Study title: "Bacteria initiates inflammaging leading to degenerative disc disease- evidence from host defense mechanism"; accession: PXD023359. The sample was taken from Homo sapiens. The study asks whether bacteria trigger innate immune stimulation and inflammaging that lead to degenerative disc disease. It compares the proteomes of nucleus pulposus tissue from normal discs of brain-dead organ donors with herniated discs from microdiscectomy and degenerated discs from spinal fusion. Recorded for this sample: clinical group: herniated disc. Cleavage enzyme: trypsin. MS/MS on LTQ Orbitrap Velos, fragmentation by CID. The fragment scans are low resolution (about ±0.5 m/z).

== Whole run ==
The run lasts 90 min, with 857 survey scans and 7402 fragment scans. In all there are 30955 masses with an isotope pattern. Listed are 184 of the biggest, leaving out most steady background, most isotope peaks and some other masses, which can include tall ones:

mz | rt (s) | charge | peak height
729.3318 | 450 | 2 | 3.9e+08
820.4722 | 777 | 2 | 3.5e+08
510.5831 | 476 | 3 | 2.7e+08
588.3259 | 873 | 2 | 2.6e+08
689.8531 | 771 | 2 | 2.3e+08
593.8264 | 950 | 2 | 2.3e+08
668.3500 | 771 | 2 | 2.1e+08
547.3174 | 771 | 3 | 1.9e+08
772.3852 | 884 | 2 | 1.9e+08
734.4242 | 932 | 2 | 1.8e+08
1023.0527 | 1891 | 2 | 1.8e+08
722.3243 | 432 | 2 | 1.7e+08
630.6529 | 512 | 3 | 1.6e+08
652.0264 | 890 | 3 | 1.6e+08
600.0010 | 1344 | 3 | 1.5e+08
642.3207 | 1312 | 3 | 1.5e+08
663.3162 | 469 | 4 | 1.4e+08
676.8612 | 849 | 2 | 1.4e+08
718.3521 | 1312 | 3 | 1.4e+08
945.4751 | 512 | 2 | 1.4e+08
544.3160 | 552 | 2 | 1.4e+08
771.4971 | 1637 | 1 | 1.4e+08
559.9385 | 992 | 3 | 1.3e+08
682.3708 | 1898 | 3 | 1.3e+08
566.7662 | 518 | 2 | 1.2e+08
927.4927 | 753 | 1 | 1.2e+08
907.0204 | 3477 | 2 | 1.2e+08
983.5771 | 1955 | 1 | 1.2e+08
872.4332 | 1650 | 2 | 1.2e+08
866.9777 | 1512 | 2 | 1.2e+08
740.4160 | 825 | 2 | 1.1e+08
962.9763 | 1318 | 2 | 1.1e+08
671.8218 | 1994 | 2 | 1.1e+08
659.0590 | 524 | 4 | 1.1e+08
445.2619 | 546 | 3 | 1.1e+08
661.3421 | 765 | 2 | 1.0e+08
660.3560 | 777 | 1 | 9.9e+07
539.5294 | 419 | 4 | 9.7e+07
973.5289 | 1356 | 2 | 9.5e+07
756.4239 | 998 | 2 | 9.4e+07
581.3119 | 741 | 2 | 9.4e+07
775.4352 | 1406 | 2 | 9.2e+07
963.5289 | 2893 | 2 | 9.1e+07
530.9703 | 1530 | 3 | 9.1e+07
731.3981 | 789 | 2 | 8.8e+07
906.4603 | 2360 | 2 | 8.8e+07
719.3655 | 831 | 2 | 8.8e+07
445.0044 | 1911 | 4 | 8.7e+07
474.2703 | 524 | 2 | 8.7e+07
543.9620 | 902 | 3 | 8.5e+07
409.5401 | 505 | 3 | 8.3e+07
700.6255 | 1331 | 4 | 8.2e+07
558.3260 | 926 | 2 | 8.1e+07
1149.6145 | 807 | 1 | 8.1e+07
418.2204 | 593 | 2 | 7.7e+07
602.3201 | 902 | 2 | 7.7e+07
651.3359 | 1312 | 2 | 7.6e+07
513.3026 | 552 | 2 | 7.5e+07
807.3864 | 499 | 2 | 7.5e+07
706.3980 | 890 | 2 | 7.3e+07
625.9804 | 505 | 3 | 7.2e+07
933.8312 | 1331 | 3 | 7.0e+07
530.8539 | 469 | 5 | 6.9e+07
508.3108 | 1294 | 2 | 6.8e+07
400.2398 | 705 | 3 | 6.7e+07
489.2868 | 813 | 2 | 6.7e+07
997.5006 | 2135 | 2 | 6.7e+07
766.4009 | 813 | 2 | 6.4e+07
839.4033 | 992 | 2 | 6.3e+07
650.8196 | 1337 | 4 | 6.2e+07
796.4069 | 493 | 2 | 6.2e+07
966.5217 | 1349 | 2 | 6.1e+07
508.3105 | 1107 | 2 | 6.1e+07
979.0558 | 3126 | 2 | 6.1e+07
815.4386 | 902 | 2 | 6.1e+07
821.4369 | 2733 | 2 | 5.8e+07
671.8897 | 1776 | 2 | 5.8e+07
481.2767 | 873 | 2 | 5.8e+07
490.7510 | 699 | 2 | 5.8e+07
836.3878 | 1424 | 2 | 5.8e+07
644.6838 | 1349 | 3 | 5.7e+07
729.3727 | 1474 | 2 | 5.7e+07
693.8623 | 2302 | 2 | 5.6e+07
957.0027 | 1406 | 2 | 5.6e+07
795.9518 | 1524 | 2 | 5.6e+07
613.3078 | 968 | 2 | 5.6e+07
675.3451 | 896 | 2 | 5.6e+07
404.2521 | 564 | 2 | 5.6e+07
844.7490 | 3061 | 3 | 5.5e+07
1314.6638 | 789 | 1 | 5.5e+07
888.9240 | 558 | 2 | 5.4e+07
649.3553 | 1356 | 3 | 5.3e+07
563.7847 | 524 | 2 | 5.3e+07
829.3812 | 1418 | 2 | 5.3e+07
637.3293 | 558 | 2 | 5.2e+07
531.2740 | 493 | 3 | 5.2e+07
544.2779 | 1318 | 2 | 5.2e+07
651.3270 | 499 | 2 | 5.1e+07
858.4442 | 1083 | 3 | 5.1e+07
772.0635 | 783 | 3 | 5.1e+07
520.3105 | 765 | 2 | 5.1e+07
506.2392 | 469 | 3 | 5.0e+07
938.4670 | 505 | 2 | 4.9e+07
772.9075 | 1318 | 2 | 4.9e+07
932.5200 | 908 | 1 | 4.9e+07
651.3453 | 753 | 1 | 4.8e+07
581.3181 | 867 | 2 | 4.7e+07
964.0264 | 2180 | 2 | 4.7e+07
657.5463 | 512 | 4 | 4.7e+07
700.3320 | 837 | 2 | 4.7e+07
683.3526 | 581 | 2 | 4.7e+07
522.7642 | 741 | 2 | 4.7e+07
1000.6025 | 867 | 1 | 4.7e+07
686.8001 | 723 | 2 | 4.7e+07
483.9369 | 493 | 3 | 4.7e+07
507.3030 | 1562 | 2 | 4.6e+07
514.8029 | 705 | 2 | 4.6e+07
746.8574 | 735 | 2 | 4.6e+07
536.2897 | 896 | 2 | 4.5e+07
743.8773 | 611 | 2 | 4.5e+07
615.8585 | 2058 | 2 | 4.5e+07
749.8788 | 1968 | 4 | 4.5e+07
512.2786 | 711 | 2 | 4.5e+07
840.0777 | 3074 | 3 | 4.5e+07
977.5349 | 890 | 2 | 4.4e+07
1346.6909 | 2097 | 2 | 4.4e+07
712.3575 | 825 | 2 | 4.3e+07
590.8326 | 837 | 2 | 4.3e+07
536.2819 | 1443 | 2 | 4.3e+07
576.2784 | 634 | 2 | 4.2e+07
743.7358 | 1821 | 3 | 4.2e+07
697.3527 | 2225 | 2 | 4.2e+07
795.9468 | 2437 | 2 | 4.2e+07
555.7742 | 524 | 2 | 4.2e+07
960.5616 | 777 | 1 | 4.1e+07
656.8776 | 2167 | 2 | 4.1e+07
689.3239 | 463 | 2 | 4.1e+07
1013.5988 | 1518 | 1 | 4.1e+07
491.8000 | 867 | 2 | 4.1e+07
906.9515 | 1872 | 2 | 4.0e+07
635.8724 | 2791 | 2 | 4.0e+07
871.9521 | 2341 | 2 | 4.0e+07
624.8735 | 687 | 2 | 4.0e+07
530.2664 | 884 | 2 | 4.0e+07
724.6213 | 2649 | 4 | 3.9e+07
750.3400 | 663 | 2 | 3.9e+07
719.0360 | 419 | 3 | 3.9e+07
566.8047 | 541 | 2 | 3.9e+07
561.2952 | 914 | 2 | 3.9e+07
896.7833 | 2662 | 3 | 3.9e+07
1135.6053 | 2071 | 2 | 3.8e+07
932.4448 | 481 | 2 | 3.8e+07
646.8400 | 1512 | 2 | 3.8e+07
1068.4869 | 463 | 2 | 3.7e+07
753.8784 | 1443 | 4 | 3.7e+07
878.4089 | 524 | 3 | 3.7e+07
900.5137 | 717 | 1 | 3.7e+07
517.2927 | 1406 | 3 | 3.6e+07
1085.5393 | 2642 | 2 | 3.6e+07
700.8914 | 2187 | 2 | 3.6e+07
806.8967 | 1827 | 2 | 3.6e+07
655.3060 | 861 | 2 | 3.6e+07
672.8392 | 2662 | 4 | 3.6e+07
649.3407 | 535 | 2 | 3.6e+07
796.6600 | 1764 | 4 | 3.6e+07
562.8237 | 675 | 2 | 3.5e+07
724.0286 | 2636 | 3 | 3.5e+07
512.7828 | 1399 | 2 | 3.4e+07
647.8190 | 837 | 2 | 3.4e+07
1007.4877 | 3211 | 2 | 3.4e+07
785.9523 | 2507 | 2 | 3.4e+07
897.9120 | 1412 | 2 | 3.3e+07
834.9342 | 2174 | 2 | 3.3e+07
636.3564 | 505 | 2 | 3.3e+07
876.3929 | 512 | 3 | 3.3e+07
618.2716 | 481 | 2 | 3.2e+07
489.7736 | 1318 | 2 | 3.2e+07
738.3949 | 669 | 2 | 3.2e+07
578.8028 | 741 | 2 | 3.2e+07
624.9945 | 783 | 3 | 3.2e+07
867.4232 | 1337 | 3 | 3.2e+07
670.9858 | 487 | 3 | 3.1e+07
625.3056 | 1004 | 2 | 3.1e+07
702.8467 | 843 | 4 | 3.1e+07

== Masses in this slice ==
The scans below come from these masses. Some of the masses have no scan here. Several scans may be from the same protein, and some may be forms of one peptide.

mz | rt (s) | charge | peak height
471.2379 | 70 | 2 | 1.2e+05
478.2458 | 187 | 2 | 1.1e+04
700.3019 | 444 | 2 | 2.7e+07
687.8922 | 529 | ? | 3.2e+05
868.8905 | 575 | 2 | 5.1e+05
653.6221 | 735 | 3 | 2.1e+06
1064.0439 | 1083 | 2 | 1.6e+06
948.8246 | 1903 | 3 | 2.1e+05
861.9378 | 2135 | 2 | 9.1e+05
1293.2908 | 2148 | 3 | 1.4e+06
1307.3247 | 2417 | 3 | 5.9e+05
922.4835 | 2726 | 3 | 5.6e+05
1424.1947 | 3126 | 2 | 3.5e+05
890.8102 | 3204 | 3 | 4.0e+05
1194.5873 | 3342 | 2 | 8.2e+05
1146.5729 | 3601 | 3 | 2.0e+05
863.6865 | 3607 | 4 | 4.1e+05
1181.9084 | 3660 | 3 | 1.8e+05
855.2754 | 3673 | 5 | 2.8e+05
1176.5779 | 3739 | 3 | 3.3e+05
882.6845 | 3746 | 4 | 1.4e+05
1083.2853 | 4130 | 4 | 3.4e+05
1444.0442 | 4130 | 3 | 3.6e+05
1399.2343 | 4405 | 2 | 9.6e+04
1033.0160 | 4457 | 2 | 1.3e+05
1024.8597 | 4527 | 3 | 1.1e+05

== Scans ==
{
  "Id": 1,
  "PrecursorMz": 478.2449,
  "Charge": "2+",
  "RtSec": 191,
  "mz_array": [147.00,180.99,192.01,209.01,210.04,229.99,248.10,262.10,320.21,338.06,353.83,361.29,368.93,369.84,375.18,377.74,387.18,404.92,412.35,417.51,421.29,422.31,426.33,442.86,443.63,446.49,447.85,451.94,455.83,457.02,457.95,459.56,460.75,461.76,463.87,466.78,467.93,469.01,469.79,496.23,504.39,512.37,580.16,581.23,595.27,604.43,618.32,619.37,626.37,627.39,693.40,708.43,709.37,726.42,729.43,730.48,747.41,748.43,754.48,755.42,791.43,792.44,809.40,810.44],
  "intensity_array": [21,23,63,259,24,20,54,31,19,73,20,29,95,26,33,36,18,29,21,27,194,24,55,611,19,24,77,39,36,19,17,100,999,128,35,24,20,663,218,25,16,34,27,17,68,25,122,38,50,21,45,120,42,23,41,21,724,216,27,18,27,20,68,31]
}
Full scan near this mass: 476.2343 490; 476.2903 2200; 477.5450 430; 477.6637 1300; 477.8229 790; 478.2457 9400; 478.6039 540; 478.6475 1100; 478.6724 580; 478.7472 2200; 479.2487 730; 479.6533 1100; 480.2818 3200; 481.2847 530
Putative IDs:
* AHENE[Methyl]ITK (90%)
Peak identities: {"y1": 147.00, "y2": 248.10, "y3": 361.29, "y5": 618.32, "y6": 747.41, "y7 2+": 442.86, "b2": 209.01, "b3": 338.06, "b5": 595.27, "b6": 708.43, "b7": 809.40, "y6-H2O": 729.43, "b7-H2O": 791.43, "a2": 180.99, "parent-H2O 2+": 469.01, "y5 M+1": 619.37, "b6 M+1": 709.37, "y6-H2O M+1": 730.48, "y6 M+1": 748.43, "b7 M+1": 810.44}

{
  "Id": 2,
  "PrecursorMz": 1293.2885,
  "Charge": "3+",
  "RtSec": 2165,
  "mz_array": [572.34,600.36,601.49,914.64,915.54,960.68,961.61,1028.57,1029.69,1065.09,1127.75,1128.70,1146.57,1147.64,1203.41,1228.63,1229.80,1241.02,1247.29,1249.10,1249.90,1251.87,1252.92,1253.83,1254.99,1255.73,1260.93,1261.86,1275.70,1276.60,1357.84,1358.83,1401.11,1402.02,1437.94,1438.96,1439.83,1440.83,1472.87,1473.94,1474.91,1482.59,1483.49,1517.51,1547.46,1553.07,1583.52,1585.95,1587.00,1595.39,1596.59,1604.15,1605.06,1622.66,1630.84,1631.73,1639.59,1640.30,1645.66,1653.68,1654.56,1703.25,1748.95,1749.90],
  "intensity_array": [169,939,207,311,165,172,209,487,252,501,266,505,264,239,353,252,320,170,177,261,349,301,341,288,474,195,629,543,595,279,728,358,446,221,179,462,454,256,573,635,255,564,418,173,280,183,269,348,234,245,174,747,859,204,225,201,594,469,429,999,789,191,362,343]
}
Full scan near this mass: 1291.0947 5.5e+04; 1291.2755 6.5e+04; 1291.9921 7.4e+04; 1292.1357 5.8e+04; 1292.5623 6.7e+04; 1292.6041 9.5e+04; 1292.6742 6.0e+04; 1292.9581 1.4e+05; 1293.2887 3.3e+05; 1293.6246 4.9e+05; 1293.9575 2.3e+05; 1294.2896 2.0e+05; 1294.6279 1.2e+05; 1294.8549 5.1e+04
Putative IDs:
* DNENVVNEYSSELEKHQLYIDETVNSN[Deamidated]IPTNLR (25%)
* DNENVVNEYSSELEKHQLYIDETVN[Deamidated]SNIPTNLR (20%)
* DNENVVNEYSSELEKHQ[Deamidated]LYIDETVNSNIPTNLR (15%)
* DNENVVNEYSSELEKHQLYIDETVNSNIPTN[Deamidated]LR (5%)
These differ only in where the modification sits.
Peak identities under the best match: {"y5": 600.36, "y10": 1128.70, "y11": 1229.80, "y13": 1473.94, "y21 2+": 1249.90, "y23 2+": 1357.84, "y24 2+": 1401.11, "y26 2+": 1547.46, "y27 2+": 1604.15, "y28 2+": 1653.68, "y29 2+": 1703.25, "b5": 572.34, "b8": 914.64, "b14": 1622.66, "b20 2+": 1203.41, "b21 2+": 1260.93, "b27 2+": 1583.52, "y27-H2O 2+": 1595.39, "b28-H2O 2+": 1630.84, "b19 2+ or b10-H2O": 1146.57, "b25 2+ or y25 2+": 1482.59, "y5 M+1": 601.49, "y13 M+1": 1474.91}

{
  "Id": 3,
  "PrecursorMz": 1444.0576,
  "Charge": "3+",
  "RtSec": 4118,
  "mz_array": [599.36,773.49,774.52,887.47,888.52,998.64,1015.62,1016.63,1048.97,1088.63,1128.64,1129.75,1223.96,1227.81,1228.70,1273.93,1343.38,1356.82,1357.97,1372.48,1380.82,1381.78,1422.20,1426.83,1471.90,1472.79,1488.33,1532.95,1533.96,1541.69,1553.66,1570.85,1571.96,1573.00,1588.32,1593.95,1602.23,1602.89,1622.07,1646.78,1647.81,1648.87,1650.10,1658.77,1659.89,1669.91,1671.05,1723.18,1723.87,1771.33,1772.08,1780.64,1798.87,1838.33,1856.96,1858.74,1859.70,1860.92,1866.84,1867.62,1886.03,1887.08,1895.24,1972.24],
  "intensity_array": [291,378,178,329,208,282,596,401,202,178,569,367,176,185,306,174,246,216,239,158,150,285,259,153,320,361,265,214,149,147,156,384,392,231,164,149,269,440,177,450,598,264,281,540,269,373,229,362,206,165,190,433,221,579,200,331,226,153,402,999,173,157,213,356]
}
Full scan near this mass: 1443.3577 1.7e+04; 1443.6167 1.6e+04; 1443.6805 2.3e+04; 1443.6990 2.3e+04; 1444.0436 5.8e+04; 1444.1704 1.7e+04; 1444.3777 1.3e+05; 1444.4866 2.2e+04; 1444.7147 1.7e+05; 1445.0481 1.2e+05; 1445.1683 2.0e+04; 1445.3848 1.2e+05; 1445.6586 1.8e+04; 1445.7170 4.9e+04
Putative IDs:
* FLGPEIFFHPEFANPDFTQPISEVVDEVIQNC[Propionamide]PIDVR (90%)
Peak identities: {"y5": 599.36, "y6": 773.49, "y7": 887.47, "y8": 1015.62, "y9": 1128.64, "y11": 1356.82, "y12": 1471.90, "y13": 1570.85, "y14": 1669.91, "y15": 1798.87, "y16": 1886.03, "y18 2+": 1048.97, "y28 2+": 1622.07, "b9": 1088.63, "b13": 1532.95, "b14": 1646.78, "b24 2+": 1380.82, "b28 2+": 1602.23, "b29 2+": 1658.77, "b32 2+": 1866.84, "y10 or y21-H2O 2+": 1227.81, "y6 M+1": 774.52, "y7 M+1": 888.52, "y8 M+1": 1016.63, "y9 M+1": 1129.75, "y12 M+1": 1472.79, "b13 M+1": 1533.96, "y13 M+1": 1571.96, "y14 M+1": 1671.05, "y16 M+1": 1887.08}

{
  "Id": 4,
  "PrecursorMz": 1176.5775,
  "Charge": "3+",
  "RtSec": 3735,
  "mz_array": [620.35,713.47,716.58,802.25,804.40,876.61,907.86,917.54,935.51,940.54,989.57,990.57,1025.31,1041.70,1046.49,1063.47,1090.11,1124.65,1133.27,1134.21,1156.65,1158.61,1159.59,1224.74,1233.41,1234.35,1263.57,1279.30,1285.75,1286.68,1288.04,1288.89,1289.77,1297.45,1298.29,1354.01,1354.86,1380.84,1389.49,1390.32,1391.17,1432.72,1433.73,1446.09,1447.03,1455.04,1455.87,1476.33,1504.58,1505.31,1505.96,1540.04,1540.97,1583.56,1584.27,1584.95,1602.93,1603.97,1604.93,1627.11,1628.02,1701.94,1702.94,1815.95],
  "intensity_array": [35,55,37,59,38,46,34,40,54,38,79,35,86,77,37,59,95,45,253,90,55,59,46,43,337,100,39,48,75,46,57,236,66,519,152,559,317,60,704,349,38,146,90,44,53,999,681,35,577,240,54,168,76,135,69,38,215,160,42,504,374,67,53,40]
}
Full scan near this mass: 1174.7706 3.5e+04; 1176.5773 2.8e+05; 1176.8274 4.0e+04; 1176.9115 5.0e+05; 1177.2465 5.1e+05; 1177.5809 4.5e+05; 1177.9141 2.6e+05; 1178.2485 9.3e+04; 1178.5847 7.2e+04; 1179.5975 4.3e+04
Putative IDs: unidentified

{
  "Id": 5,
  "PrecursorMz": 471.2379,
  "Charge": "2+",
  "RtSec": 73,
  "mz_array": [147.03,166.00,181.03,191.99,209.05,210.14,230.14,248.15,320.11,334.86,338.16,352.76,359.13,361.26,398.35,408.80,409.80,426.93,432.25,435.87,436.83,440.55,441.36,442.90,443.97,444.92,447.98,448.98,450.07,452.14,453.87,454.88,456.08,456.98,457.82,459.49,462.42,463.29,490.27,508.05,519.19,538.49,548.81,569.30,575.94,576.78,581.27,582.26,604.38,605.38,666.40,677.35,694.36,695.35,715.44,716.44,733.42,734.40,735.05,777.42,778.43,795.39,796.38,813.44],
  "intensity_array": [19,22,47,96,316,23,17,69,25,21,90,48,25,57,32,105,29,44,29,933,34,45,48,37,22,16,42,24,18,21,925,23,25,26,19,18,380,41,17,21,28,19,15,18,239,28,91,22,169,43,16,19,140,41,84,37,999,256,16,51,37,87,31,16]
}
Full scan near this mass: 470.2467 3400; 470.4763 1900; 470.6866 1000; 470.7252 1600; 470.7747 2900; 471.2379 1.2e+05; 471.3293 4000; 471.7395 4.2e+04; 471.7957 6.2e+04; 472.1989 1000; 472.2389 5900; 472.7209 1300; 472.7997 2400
Relative to scan 1, this peptide measures about 14.01 Da lighter. The peaks in common include that scan's b2, b3, y2 and y3. Moved by the same mass: that scan's b5 to 581.27, b6 to 694.36, b7 to 795.39, y5 to 604.38, y6 to 733.42.
Putative IDs:
* AHENEITK (99%)
Peak identities: {"y2": 248.15, "y3": 361.26, "y5": 604.38, "y6": 733.42, "y7 2+": 435.87, "b2": 209.05, "b3": 338.16, "b4": 452.14, "b5": 581.27, "b6": 694.36, "b7": 795.39, "y6-H2O": 715.44, "b3-H2O": 320.11, "b7-H2O": 777.42, "a2": 181.03, "parent-H2O 2+": 462.42, "b5 M+1": 582.26, "y5 M+1": 605.38, "b6 M+1": 695.35, "y6 M+1": 734.40, "b7 M+1": 796.38}

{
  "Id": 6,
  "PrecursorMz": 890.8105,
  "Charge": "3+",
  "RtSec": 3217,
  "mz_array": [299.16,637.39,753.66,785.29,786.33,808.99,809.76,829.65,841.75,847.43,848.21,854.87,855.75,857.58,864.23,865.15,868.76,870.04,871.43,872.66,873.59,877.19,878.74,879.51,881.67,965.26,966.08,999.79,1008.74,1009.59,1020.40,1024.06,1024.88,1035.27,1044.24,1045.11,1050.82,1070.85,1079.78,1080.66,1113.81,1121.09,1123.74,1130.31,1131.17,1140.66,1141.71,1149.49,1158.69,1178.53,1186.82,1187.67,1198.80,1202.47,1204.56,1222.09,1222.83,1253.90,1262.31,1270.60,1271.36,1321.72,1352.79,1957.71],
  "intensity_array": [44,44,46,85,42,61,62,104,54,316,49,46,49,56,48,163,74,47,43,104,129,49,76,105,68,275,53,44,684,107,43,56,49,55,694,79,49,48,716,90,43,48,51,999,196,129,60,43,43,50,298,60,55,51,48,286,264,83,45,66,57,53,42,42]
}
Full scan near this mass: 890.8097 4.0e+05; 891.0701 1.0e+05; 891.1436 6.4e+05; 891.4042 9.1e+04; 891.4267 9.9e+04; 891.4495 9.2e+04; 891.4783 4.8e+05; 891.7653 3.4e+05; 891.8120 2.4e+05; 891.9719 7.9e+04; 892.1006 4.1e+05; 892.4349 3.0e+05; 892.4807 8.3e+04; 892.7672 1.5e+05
Putative IDs: no peptide assigned

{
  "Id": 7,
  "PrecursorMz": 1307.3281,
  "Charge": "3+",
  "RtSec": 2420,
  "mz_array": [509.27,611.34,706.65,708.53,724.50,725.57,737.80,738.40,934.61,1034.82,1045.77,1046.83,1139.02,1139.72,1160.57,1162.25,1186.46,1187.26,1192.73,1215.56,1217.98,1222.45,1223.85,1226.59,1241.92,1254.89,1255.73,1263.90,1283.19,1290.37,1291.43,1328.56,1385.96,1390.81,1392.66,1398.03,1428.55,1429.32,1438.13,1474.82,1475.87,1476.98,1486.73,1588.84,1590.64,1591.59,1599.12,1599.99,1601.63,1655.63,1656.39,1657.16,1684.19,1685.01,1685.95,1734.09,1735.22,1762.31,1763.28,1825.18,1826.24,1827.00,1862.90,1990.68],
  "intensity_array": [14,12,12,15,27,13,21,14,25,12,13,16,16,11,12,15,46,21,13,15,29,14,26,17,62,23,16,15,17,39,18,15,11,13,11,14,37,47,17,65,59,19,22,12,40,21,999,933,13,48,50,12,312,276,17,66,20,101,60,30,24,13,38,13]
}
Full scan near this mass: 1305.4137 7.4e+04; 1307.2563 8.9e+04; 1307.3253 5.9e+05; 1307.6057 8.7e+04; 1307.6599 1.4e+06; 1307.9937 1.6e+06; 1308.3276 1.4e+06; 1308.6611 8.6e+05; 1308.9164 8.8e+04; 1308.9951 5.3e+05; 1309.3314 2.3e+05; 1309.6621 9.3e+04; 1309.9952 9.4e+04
Putative IDs:
* VVAQGVGIPEDSIFTMADRGE[Methyl]C[Carbamidomethyl]VPGEQEPEPILIPR (35%)
* VVAQGVGIPEDSIFTMADR[Methyl]GEC[Carbamidomethyl]VPGEQEPEPILIPR (30%)
* VVAQGVGIPEDSIFTMAD[Methyl]RGEC[Carbamidomethyl]VPGEQEPEPILIPR (20%)
These differ only in where the modification sits.
Peak identities under the best match: {"y8": 934.61, "y13": 1474.82, "y13 2+": 737.80, "y22 2+": 1254.89, "y25 2+": 1428.55, "y28 2+": 1599.12, "y30 2+": 1684.19, "y32 2+": 1762.31, "y33 3+": 1217.98, "b8": 724.50, "b23 2+": 1223.85, "b27 2+": 1429.32, "b34 2+": 1825.18, "b8 M+1": 725.57, "y13 M+1": 1475.87}

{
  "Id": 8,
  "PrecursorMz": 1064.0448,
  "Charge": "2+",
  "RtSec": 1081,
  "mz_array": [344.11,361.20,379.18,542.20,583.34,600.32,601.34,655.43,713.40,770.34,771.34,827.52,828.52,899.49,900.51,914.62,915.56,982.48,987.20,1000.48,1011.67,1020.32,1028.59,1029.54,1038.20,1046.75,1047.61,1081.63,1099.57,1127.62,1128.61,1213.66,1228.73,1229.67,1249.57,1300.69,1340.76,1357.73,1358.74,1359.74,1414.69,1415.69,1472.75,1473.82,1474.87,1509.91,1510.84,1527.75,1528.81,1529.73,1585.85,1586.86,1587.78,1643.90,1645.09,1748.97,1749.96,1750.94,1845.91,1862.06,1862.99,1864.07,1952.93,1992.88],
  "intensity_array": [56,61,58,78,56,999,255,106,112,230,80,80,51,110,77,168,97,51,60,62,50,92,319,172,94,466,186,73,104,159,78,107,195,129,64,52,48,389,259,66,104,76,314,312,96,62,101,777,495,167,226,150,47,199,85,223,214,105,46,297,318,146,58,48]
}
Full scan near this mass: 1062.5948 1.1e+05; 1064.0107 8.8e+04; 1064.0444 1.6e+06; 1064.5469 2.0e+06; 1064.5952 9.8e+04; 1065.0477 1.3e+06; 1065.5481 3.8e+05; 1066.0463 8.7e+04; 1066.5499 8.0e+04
Putative IDs:
* HQLYIDETVNSNIPTNLR (99%)
Peak identities: {"y5": 600.32, "y6": 713.40, "y7": 827.52, "y8": 914.62, "y9": 1028.59, "y10": 1127.62, "y11": 1228.73, "y12": 1357.73, "y13": 1472.75, "y14": 1585.85, "y15": 1748.97, "y16": 1862.06, "b3": 379.18, "b4": 542.20, "b5": 655.43, "b6": 770.34, "b7": 899.49, "b8": 1000.48, "b9": 1099.57, "b10": 1213.66, "b11": 1300.69, "b12": 1414.69, "b13": 1527.75, "b17": 1952.93, "y5-NH3": 583.34, "y9-NH3": 1011.67, "y12-NH3": 1340.76, "b3-H2O": 361.20, "b8-H2O": 982.48, "b9-H2O": 1081.63, "b13-H2O": 1509.91, "b13-NH3": 1510.84, "y5 M+1": 601.34, "b6 M+1": 771.34, "y7 M+1": 828.52, "b7 M+1": 900.51, "y8 M+1": 915.56, "y9 M+1": 1029.54, "y10 M+1": 1128.61, "y11 M+1": 1229.67, "y12 M+1": 1358.74, "b12 M+1": 1415.69, "y13 M+1": 1473.82, "b13 M+1": 1528.81, "y14 M+1": 1586.86, "y15 M+1": 1749.96, "y16 M+1": 1862.99}

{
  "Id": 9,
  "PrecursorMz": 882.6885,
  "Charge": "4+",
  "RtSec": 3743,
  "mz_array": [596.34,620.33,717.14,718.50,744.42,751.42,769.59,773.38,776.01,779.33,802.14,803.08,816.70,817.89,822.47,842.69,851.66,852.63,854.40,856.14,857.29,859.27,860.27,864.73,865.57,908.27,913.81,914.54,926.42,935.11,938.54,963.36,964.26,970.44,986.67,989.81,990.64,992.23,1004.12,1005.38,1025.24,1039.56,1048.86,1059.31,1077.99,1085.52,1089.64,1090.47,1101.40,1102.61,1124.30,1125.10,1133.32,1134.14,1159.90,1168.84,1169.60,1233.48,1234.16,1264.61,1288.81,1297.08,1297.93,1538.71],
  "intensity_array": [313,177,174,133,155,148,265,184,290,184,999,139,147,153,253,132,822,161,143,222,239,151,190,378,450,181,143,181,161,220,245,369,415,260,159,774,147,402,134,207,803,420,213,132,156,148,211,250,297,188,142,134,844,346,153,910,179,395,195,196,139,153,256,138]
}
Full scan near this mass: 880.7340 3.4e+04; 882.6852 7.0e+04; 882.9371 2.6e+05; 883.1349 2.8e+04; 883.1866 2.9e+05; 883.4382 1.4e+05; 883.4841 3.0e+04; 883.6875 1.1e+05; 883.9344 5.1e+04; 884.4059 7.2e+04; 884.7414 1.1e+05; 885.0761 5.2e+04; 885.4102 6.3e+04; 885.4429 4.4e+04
Putative IDs:
* FQSSAVMALQEASEAYLVGLFE[Methyl]DTNLC[Carbamidomethyl]AIHAK (60%)
* FQSSAVMALQEASEAYLVGLFED[Methyl]TNLC[Carbamidomethyl]AIHAK (25%)
These differ only in where the modification sits.
Peak identities under the best match: {"y8": 926.42, "y12 2+": 717.14, "y14 2+": 802.14, "y15 2+": 851.66, "y16 2+": 908.27, "y17 2+": 989.81, "y18 2+": 1025.24, "y19 2+": 1089.64, "y20 2+": 1133.32, "y21 2+": 1168.84, "y22 2+": 1233.48, "y23 2+": 1297.08, "y23 3+": 865.57, "y26 3+": 970.44, "b6": 620.33, "b7": 751.42, "b8": 822.47, "b16 2+": 857.29, "b17 2+": 913.81, "b18 2+": 963.36, "b19 2+": 992.23, "b20 2+": 1048.86, "b20-H2O 2+": 1039.56}

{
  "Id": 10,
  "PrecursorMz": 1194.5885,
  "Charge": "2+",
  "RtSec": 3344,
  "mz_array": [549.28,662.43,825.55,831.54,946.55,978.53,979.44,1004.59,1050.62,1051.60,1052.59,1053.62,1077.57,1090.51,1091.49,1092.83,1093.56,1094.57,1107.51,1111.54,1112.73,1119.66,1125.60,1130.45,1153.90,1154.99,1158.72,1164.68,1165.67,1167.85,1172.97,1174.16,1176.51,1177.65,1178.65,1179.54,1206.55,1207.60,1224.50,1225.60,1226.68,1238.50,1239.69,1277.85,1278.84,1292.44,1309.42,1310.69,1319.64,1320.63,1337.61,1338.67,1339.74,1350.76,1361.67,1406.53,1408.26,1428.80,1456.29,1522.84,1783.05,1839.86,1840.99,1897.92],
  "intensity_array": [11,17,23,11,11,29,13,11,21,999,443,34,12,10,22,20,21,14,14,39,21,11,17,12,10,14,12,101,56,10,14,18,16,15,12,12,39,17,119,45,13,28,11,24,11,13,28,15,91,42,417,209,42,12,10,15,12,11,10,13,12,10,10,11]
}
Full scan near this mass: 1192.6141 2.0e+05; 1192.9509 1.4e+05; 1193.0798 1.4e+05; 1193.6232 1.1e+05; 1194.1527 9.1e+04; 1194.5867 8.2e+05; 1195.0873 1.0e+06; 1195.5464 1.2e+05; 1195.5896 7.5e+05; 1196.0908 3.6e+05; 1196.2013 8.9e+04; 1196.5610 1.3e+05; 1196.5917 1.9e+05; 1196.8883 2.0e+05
Putative IDs: not identified

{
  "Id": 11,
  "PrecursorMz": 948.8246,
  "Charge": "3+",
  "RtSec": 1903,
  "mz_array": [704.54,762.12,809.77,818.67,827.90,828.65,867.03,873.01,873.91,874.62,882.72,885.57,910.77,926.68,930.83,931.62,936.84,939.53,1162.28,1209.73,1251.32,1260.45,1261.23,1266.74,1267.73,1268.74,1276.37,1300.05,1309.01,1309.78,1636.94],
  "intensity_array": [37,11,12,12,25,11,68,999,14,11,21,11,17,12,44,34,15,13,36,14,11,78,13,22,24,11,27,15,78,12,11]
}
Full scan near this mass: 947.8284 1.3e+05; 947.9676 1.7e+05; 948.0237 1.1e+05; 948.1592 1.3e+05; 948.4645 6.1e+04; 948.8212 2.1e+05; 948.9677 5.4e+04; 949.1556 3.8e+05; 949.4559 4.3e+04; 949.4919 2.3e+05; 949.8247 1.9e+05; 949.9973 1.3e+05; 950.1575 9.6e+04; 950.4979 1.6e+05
Putative IDs:
* DLPPDTTLLDLQN[Deamidated]NKITEIKDGDFK (40%)
* DLPPDTTLLDLQNN[Deamidated]KITEIKDGDFK (20%)
* DLPPDTTLLDLQ[Deamidated]NNKITEIKDGDFK (5%)
These differ only in where the modification sits.
Peak identities under the best match: {"y12 2+": 704.54, "y15 2+": 882.72, "y22 2+": 1260.45, "y23 2+": 1309.01, "y23 3+": 873.01, "b23 2+": 1276.37, "y16-H2O 2+": 930.83}

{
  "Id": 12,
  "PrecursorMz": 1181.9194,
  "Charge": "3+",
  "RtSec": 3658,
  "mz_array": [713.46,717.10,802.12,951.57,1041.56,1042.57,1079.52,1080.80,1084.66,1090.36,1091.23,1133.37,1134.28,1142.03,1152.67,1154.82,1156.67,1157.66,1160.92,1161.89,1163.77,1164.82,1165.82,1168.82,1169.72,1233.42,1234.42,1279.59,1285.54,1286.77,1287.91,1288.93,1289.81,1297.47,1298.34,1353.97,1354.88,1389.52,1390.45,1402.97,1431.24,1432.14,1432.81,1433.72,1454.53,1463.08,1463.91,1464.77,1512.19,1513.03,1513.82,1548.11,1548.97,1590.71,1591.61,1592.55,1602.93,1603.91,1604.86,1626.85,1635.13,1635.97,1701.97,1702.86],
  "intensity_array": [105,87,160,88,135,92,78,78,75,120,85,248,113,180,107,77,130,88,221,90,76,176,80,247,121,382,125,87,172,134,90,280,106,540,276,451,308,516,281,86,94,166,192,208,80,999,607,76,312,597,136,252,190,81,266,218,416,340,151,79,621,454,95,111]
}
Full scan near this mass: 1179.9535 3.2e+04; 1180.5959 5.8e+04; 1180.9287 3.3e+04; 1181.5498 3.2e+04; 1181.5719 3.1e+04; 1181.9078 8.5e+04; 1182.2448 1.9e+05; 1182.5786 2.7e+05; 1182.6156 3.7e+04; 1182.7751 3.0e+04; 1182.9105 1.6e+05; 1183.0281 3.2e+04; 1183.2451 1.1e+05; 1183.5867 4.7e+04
Putative IDs: unassigned

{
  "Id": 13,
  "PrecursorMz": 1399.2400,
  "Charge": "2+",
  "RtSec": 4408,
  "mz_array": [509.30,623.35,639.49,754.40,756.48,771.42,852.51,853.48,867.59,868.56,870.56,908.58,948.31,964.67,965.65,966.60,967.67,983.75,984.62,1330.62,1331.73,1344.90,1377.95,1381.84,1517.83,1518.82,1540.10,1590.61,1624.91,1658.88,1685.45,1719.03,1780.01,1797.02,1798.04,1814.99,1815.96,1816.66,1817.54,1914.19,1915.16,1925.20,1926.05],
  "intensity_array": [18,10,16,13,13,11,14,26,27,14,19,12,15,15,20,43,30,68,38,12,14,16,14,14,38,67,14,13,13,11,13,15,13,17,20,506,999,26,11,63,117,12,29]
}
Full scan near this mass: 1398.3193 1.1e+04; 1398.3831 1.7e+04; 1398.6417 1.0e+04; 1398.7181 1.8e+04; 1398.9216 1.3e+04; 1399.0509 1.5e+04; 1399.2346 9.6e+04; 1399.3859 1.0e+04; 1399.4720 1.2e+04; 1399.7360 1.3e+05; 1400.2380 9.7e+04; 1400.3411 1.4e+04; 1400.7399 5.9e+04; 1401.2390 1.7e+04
Putative IDs:
* NLSDLIDLVPSLC[Carbamidomethyl]E[Methyl]DLLSSVDQPLK (15%)
* NLSDLIDLVPSLC[Carbamidomethyl]EDLLSSVD[Methyl]QPLK (10%)
* NLSDLIDLVPSLC[Carbamidomethyl]ED[Methyl]LLSSVDQPLK (5%)
These differ only in where the modification sits.
Peak identities under the best match: {"y13": 1517.83, "y16": 1814.99, "y17": 1914.19, "b9": 983.75, "b8-NH3": 867.59, "b9-H2O": 965.65, "b9-NH3": 966.60, "b8-NH3 M+1": 868.56, "b9-NH3 M+1": 967.67, "b9 M+1": 984.62}

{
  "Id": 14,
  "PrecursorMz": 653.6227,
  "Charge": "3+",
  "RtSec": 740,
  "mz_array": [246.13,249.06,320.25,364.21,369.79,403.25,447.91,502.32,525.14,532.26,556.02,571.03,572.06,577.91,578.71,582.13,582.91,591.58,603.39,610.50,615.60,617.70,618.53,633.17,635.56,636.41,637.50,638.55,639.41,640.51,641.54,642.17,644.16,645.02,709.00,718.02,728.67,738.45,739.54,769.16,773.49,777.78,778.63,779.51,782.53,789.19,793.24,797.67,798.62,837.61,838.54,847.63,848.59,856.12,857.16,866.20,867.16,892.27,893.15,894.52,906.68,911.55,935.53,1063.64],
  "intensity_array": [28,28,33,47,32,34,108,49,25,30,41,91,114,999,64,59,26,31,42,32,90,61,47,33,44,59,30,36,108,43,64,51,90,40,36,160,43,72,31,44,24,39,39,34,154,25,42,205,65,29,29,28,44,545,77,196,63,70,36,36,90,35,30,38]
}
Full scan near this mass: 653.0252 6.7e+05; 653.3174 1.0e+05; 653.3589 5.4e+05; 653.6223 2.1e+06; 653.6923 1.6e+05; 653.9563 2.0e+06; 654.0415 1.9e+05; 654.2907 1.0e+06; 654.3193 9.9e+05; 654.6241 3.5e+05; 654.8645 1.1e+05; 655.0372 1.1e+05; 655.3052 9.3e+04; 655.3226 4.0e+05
Putative IDs: no reliable match

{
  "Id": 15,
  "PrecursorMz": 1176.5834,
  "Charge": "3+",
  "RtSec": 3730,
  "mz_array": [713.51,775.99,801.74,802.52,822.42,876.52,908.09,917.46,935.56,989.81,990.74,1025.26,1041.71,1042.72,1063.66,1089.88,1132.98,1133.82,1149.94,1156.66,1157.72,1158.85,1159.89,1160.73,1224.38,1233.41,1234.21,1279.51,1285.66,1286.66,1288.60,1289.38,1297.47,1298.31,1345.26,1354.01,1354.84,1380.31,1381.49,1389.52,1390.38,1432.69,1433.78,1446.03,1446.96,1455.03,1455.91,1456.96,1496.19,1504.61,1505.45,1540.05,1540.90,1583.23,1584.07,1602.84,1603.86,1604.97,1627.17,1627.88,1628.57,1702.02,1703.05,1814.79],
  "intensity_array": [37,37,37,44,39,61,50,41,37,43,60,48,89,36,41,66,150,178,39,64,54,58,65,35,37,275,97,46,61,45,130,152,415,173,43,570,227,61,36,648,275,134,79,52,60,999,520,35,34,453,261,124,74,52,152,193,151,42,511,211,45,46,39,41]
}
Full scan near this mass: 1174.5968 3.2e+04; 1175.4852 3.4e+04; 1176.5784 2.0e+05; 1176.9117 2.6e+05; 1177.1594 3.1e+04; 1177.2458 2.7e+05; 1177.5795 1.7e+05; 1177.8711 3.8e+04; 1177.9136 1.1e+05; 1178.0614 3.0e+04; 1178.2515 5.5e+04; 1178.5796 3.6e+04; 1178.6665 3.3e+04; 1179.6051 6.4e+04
Putative IDs: none found

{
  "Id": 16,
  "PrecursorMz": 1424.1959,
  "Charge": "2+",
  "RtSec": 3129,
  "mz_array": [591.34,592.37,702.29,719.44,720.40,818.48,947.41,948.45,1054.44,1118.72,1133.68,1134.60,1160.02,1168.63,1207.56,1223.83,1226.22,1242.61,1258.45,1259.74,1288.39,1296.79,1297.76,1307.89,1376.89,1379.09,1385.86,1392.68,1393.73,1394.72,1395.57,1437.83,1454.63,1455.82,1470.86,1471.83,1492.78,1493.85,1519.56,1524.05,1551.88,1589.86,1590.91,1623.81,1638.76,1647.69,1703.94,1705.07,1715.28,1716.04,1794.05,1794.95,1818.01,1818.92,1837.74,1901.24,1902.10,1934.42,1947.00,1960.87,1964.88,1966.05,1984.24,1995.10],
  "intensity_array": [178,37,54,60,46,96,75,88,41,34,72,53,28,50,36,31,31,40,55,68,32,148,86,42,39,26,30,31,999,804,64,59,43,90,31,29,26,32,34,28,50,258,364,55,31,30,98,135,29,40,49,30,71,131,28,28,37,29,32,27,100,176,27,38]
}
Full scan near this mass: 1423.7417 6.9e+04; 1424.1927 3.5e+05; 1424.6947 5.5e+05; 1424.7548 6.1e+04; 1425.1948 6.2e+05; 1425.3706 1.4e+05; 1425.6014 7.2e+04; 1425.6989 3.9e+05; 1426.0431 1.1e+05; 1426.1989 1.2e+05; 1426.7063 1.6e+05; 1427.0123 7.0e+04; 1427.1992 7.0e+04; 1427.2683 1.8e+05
Putative IDs:
* AYYNGISLFN[Deamidated]NPVPYWEVQPATFR (35%)
* AYYNGISLFNN[Deamidated]PVPYWEVQPATFR (35%)
* AYYN[Deamidated]GISLFNNPVPYWEVQPATFR (30%)
These differ only in where the modification sits.
Peak identities under the best match: {"y5": 591.34, "y6": 719.44, "y7": 818.48, "y8": 947.41, "y9": 1133.68, "y10": 1296.79, "y11": 1393.73, "y12": 1492.78, "y13": 1589.86, "y14": 1703.94, "y15": 1818.92, "y16": 1966.05, "y20 2+": 1168.63, "b13": 1454.63, "b14": 1551.88, "b13-NH3": 1437.83, "y5 M+1": 592.37, "y9 M+1": 1134.60, "y10 M+1": 1297.76, "y11 M+1": 1394.72}

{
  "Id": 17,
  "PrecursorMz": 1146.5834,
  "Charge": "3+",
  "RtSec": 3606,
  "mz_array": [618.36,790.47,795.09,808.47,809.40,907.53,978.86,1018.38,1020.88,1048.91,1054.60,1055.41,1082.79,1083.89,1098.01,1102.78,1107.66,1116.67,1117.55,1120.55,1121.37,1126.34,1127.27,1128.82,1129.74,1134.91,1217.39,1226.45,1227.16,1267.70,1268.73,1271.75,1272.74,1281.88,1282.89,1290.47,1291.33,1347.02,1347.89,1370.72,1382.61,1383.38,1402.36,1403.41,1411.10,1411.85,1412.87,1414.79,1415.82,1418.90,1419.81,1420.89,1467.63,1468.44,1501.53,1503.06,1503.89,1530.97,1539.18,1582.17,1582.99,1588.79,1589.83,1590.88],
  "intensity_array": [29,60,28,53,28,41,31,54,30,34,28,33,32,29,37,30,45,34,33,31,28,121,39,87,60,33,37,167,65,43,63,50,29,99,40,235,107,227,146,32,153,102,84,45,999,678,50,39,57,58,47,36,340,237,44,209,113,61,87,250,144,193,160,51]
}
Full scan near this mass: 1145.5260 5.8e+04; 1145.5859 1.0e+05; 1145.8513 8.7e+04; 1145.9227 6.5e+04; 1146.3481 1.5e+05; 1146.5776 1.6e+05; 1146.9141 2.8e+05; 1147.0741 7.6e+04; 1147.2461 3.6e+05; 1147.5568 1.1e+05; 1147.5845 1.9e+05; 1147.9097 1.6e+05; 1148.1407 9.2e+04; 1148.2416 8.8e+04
Putative IDs:
* FQSAAIGALQEASEAYLVGLFEDTNLC[Carbamidomethyl]AIHAK (90%)
Peak identities: {"y11": 1271.75, "y14": 1588.79, "y19 2+": 1082.79, "y20 2+": 1126.34, "y22 2+": 1226.45, "y23 2+": 1290.47, "y24 2+": 1347.02, "y25 2+": 1382.61, "y26 2+": 1411.10, "y27 2+": 1467.63, "y28 2+": 1503.06, "y30 2+": 1582.17, "b6": 618.36, "b11": 1116.67, "y11 M+1": 1272.74, "y14 M+1": 1589.83}

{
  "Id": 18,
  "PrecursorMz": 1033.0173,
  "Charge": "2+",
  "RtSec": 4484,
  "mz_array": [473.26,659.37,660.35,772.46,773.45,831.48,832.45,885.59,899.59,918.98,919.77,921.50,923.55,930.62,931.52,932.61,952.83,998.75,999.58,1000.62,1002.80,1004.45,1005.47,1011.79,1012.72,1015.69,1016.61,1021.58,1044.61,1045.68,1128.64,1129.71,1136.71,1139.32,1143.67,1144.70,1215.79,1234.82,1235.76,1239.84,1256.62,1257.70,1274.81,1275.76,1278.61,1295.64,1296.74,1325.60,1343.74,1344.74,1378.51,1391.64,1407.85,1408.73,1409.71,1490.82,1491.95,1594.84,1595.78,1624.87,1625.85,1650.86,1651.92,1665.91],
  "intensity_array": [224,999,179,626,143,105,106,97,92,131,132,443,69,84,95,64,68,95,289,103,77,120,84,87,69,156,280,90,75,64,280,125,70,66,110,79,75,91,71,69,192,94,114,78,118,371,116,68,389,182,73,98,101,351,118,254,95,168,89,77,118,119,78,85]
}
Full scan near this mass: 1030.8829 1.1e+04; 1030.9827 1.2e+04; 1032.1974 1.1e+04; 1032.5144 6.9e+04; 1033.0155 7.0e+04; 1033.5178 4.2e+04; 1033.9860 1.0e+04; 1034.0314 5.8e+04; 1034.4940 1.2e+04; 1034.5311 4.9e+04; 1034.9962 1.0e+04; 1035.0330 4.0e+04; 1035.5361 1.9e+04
Putative IDs:
* DLDSQTMMVLVN[Deamidated]YIFFK (70%)
Peak identities: {"y6": 832.45, "y7": 931.52, "y8": 1044.61, "y9": 1143.67, "y10": 1274.81, "y15 2+": 918.98, "b9": 1021.58, "b14": 1624.87, "b9-NH3": 1004.45, "b11-H2O": 1215.79, "y7 M+1": 932.61, "b9-NH3 M+1": 1005.47, "y9 M+1": 1144.70, "y10 M+1": 1275.76}

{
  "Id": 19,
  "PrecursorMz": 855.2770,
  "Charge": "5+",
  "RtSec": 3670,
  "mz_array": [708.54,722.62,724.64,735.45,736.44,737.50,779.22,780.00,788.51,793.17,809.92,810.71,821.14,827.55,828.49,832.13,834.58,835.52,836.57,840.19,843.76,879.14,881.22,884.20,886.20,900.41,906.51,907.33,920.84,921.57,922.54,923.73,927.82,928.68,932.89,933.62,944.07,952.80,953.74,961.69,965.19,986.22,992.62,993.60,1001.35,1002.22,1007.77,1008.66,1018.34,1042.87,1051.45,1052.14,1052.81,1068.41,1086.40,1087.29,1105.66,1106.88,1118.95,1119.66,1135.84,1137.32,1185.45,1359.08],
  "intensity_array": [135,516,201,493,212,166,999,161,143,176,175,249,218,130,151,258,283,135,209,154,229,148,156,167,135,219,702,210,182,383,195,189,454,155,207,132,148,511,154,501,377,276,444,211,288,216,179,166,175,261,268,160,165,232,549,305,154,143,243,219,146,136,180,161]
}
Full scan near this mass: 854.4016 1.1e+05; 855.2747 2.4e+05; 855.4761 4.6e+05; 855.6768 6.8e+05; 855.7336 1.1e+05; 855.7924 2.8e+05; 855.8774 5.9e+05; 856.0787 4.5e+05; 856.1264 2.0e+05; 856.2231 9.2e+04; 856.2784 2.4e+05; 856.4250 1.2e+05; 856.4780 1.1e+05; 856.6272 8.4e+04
Putative IDs: no peptide assigned

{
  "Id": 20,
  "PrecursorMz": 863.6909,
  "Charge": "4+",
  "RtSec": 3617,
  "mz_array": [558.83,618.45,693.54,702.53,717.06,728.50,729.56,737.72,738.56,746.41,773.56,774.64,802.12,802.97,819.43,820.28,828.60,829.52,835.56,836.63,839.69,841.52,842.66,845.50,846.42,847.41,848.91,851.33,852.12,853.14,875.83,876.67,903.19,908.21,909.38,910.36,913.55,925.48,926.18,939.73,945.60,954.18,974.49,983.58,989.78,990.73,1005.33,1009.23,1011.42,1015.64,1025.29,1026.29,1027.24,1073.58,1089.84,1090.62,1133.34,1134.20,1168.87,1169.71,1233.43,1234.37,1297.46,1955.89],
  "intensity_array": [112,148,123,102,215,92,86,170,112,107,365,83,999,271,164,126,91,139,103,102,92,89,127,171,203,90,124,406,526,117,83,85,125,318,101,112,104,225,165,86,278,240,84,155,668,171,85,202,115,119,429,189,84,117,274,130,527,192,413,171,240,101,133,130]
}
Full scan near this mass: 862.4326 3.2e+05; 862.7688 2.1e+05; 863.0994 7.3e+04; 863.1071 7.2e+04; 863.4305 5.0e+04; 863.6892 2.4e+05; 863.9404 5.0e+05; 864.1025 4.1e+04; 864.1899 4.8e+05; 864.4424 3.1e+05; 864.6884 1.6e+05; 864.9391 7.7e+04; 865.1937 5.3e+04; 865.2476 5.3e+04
Relative to scan 17, the neutral mass is about 14.01 Da heavier. Recurring here: scan 17's b6. Shifted by that mass, divided by the ion's charge: scan 17's y19 2+ to 1089.84, y20 2+ to 1133.34, y22 2+ to 1233.43, y23 2+ to 1297.46.
Putative IDs:
* FQSAAIGALQEASEAYLVGLFE[Methyl]DTNLC[Carbamidomethyl]AIHAK (55%)
* FQSAAIGALQEASEAYLVGLFED[Methyl]TNLC[Carbamidomethyl]AIHAK (25%)
These differ only in where the modification sits.
Peak identities under the best match: {"y12 2+": 717.06, "y13 2+": 773.56, "y14 2+": 802.12, "y15 2+": 851.33, "y16 2+": 908.21, "y17 2+": 989.78, "y18 2+": 1025.29, "y19 2+": 1089.84, "y20 2+": 1133.34, "y21 2+": 1168.87, "y22 2+": 1233.43, "y23 2+": 1297.46, "b6": 618.45, "b8": 746.41, "b16 2+": 819.43, "b17 2+": 875.83, "b18 2+": 925.48, "b19 2+": 954.18, "b9-H2O": 841.52}

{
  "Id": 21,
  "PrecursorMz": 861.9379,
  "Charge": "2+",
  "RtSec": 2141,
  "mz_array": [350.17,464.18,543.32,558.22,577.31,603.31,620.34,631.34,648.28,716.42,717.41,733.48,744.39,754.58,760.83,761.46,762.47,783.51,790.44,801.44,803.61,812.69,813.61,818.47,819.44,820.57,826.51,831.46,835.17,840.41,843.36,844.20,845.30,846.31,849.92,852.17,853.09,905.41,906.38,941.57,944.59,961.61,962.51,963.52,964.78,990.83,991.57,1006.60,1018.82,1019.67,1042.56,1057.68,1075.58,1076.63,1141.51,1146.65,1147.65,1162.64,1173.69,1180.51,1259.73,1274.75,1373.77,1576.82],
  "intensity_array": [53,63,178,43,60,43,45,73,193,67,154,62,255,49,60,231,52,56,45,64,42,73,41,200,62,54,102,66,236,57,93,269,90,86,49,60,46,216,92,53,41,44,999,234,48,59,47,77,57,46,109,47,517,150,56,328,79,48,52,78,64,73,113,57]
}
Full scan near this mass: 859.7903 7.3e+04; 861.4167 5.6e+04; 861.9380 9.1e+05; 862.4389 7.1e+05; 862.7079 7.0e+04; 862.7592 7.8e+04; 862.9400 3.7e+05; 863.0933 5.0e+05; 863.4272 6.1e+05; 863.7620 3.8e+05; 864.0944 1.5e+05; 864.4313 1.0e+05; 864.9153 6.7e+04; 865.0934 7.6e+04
Putative IDs:
* WYNLAIGSTC[Propionamide]PWLK (90%)
Peak identities: {"y4": 543.32, "y5": 717.41, "y8": 962.51, "y9": 1075.58, "y10": 1146.65, "y11": 1259.73, "y12": 1373.77, "b2": 350.17, "b3": 464.18, "b4": 577.31, "b5": 648.28, "b6": 761.46, "b9": 1006.60, "b10": 1180.51, "b13": 1576.82, "y8-H2O": 944.59, "y9-H2O": 1057.68, "b5-NH3": 631.34, "b6-NH3": 744.39, "b10-H2O": 1162.64, "a5": 620.34, "a6": 733.48, "a7": 790.44, "y6 or b7": 818.47, "y7 or b8": 905.41, "b6 M+1": 762.47, "y8 M+1": 963.52, "y9 M+1": 1076.63, "y10 M+1": 1147.65}

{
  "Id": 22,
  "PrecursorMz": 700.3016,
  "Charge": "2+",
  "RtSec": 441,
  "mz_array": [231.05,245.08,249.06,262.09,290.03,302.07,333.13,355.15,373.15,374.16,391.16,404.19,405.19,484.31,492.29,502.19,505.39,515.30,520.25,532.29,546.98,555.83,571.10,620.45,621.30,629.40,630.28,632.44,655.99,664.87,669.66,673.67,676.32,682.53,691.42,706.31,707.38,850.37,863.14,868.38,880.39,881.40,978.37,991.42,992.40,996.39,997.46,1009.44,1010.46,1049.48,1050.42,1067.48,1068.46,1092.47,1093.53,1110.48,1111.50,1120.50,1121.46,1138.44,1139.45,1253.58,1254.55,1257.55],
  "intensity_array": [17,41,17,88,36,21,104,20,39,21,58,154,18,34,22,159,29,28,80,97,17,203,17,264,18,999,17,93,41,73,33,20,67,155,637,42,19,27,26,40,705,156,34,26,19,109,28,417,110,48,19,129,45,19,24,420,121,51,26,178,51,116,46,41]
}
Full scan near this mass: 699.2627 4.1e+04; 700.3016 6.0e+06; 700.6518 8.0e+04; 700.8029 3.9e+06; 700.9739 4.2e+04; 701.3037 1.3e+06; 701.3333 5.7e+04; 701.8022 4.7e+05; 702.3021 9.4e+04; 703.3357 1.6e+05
Putative IDs:
* AFATDSTDAEEDK (90%)
* AAFTDSTDAEEDK (5%)
Two adjacent residues could be the other way round.
Peak identities under the best match: {"y4": 520.25, "y6": 706.31, "y7 2+": 404.19, "y9": 1009.44, "y9 2+": 505.39, "y10": 1110.48, "y10 2+": 555.83, "y12 2+": 664.87, "b3": 290.03, "b9": 880.39, "b11": 1138.44, "b12": 1253.58, "y2-NH3": 245.08, "y4-H2O": 502.19, "y10-H2O": 1092.47, "y10-NH3": 1093.53, "b7-H2O": 676.32, "b11-H2O": 1120.50, "y2 or a3": 262.09, "parent-H2O 2+": 691.42, "y6 M+1": 707.38, "b9 M+1": 881.40, "y9 M+1": 1010.46, "y10 M+1": 1111.50, "b11 M+1": 1139.45, "b12 M+1": 1254.55}

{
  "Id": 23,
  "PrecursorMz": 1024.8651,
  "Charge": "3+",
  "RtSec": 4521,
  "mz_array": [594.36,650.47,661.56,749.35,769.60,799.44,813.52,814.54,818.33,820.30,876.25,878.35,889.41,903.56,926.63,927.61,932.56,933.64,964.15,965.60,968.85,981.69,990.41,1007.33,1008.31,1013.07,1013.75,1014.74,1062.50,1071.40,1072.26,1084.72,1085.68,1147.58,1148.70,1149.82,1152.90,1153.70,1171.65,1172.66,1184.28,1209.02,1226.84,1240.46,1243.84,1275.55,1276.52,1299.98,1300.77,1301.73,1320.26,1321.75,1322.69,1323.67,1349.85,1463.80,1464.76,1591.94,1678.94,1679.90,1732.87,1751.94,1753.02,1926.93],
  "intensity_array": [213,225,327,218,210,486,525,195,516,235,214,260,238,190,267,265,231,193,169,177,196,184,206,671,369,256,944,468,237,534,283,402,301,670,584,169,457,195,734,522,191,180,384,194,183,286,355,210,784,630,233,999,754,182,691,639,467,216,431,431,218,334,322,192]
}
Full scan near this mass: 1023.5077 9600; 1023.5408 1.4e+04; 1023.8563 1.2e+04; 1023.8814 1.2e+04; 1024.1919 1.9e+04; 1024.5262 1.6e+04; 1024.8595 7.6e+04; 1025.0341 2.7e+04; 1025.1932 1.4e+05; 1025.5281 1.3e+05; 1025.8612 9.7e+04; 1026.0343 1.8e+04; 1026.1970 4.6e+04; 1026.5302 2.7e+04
Putative IDs:
* YVVLFFYPLDFTFVC[Propionamide]PTEIIAFSNR (40%)
Peak identities: {"y5": 594.36, "y7": 820.30, "y10": 1147.58, "y11": 1321.75, "y11 2+": 661.56, "y18 2+": 1071.40, "y19 2+": 1152.90, "y21 2+": 1299.98, "b6": 769.60, "b7": 932.56, "b14": 1751.94, "b20 2+": 1240.46, "b21 2+": 1275.55, "y10 M+1": 1148.70, "y11 M+1": 1322.69, "b14 M+1": 1753.02}

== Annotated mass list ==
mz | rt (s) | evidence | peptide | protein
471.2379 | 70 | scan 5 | AHENEITK | DCN
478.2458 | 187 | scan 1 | AHENE[Methyl]ITK | DCN
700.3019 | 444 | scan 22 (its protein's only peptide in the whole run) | AFATDSTDAEEDK | SAG (rests on one peptide)
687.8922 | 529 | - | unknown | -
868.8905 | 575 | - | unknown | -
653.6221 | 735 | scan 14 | unknown | -
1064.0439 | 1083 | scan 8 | HQLYIDETVNSNIPTNLR | FGB
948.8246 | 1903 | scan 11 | DLPPDTTLLDLQN[Deamidated]NKITEIKDGDFK (only a guess) | DCN, if the peptide is right
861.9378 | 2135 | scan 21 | WYNLAIGSTC[Propionamide]PWLK | AMBP
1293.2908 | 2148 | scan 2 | DNENVVNEYSSELEKHQLYIDETVNSN[Deamidated]IPTNLR (only a guess) | FGB, if the peptide is right
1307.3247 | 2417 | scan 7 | VVAQGVGIPEDSIFTMADRGE[Methyl]C[Carbamidomethyl]VPGEQEPEPILIPR (site uncertain) | AMBP
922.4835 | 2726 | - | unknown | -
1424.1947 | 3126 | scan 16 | AYYNGISLFN[Deamidated]NPVPYWEVQPATFR (site uncertain) | BGN
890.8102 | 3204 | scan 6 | unknown | -
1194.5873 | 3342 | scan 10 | unknown | -
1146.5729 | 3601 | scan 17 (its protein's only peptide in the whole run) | FQSAAIGALQEASEAYLVGLFEDTNLC[Carbamidomethyl]AIHAK | H3-3A (rests on one peptide)
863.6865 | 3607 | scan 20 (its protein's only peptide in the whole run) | FQSAAIGALQEASEAYLVGLFE[Methyl]DTNLC[Carbamidomethyl]AIHAK (site uncertain) | H3-3A (rests on one peptide)
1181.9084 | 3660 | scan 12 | unknown | -
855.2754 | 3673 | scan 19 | unknown | -
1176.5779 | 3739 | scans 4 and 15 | unknown | -
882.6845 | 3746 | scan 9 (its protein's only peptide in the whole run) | FQSSAVMALQEASEAYLVGLFE[Methyl]DTNLC[Carbamidomethyl]AIHAK (site uncertain) | H3C15 (rests on one peptide)
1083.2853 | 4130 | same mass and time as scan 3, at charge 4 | FLGPEIFFHPEFANPDFTQPISEVVDEVIQNC[Propionamide]PIDVR | ACTR3
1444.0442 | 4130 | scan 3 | FLGPEIFFHPEFANPDFTQPISEVVDEVIQNC[Propionamide]PIDVR | ACTR3
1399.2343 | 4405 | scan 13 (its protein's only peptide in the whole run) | NLSDLIDLVPSLC[Carbamidomethyl]E[Methyl]DLLSSVDQPLK (only a guess) | CAPZB, if the peptide is right (rests on one peptide)
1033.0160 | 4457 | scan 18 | DLDSQTMMVLVN[Deamidated]YIFFK (uncertain) | SERPINA3, if the peptide is right
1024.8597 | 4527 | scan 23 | YVVLFFYPLDFTFVC[Propionamide]PTEIIAFSNR (only a guess) | PRDX2, if the peptide is right

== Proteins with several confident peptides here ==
- Scans 7 and 21: 2 peptides of Protein AMBP (AMBP, P02760). These scans cover residues 44-57 and 167-202 of its 352 residues.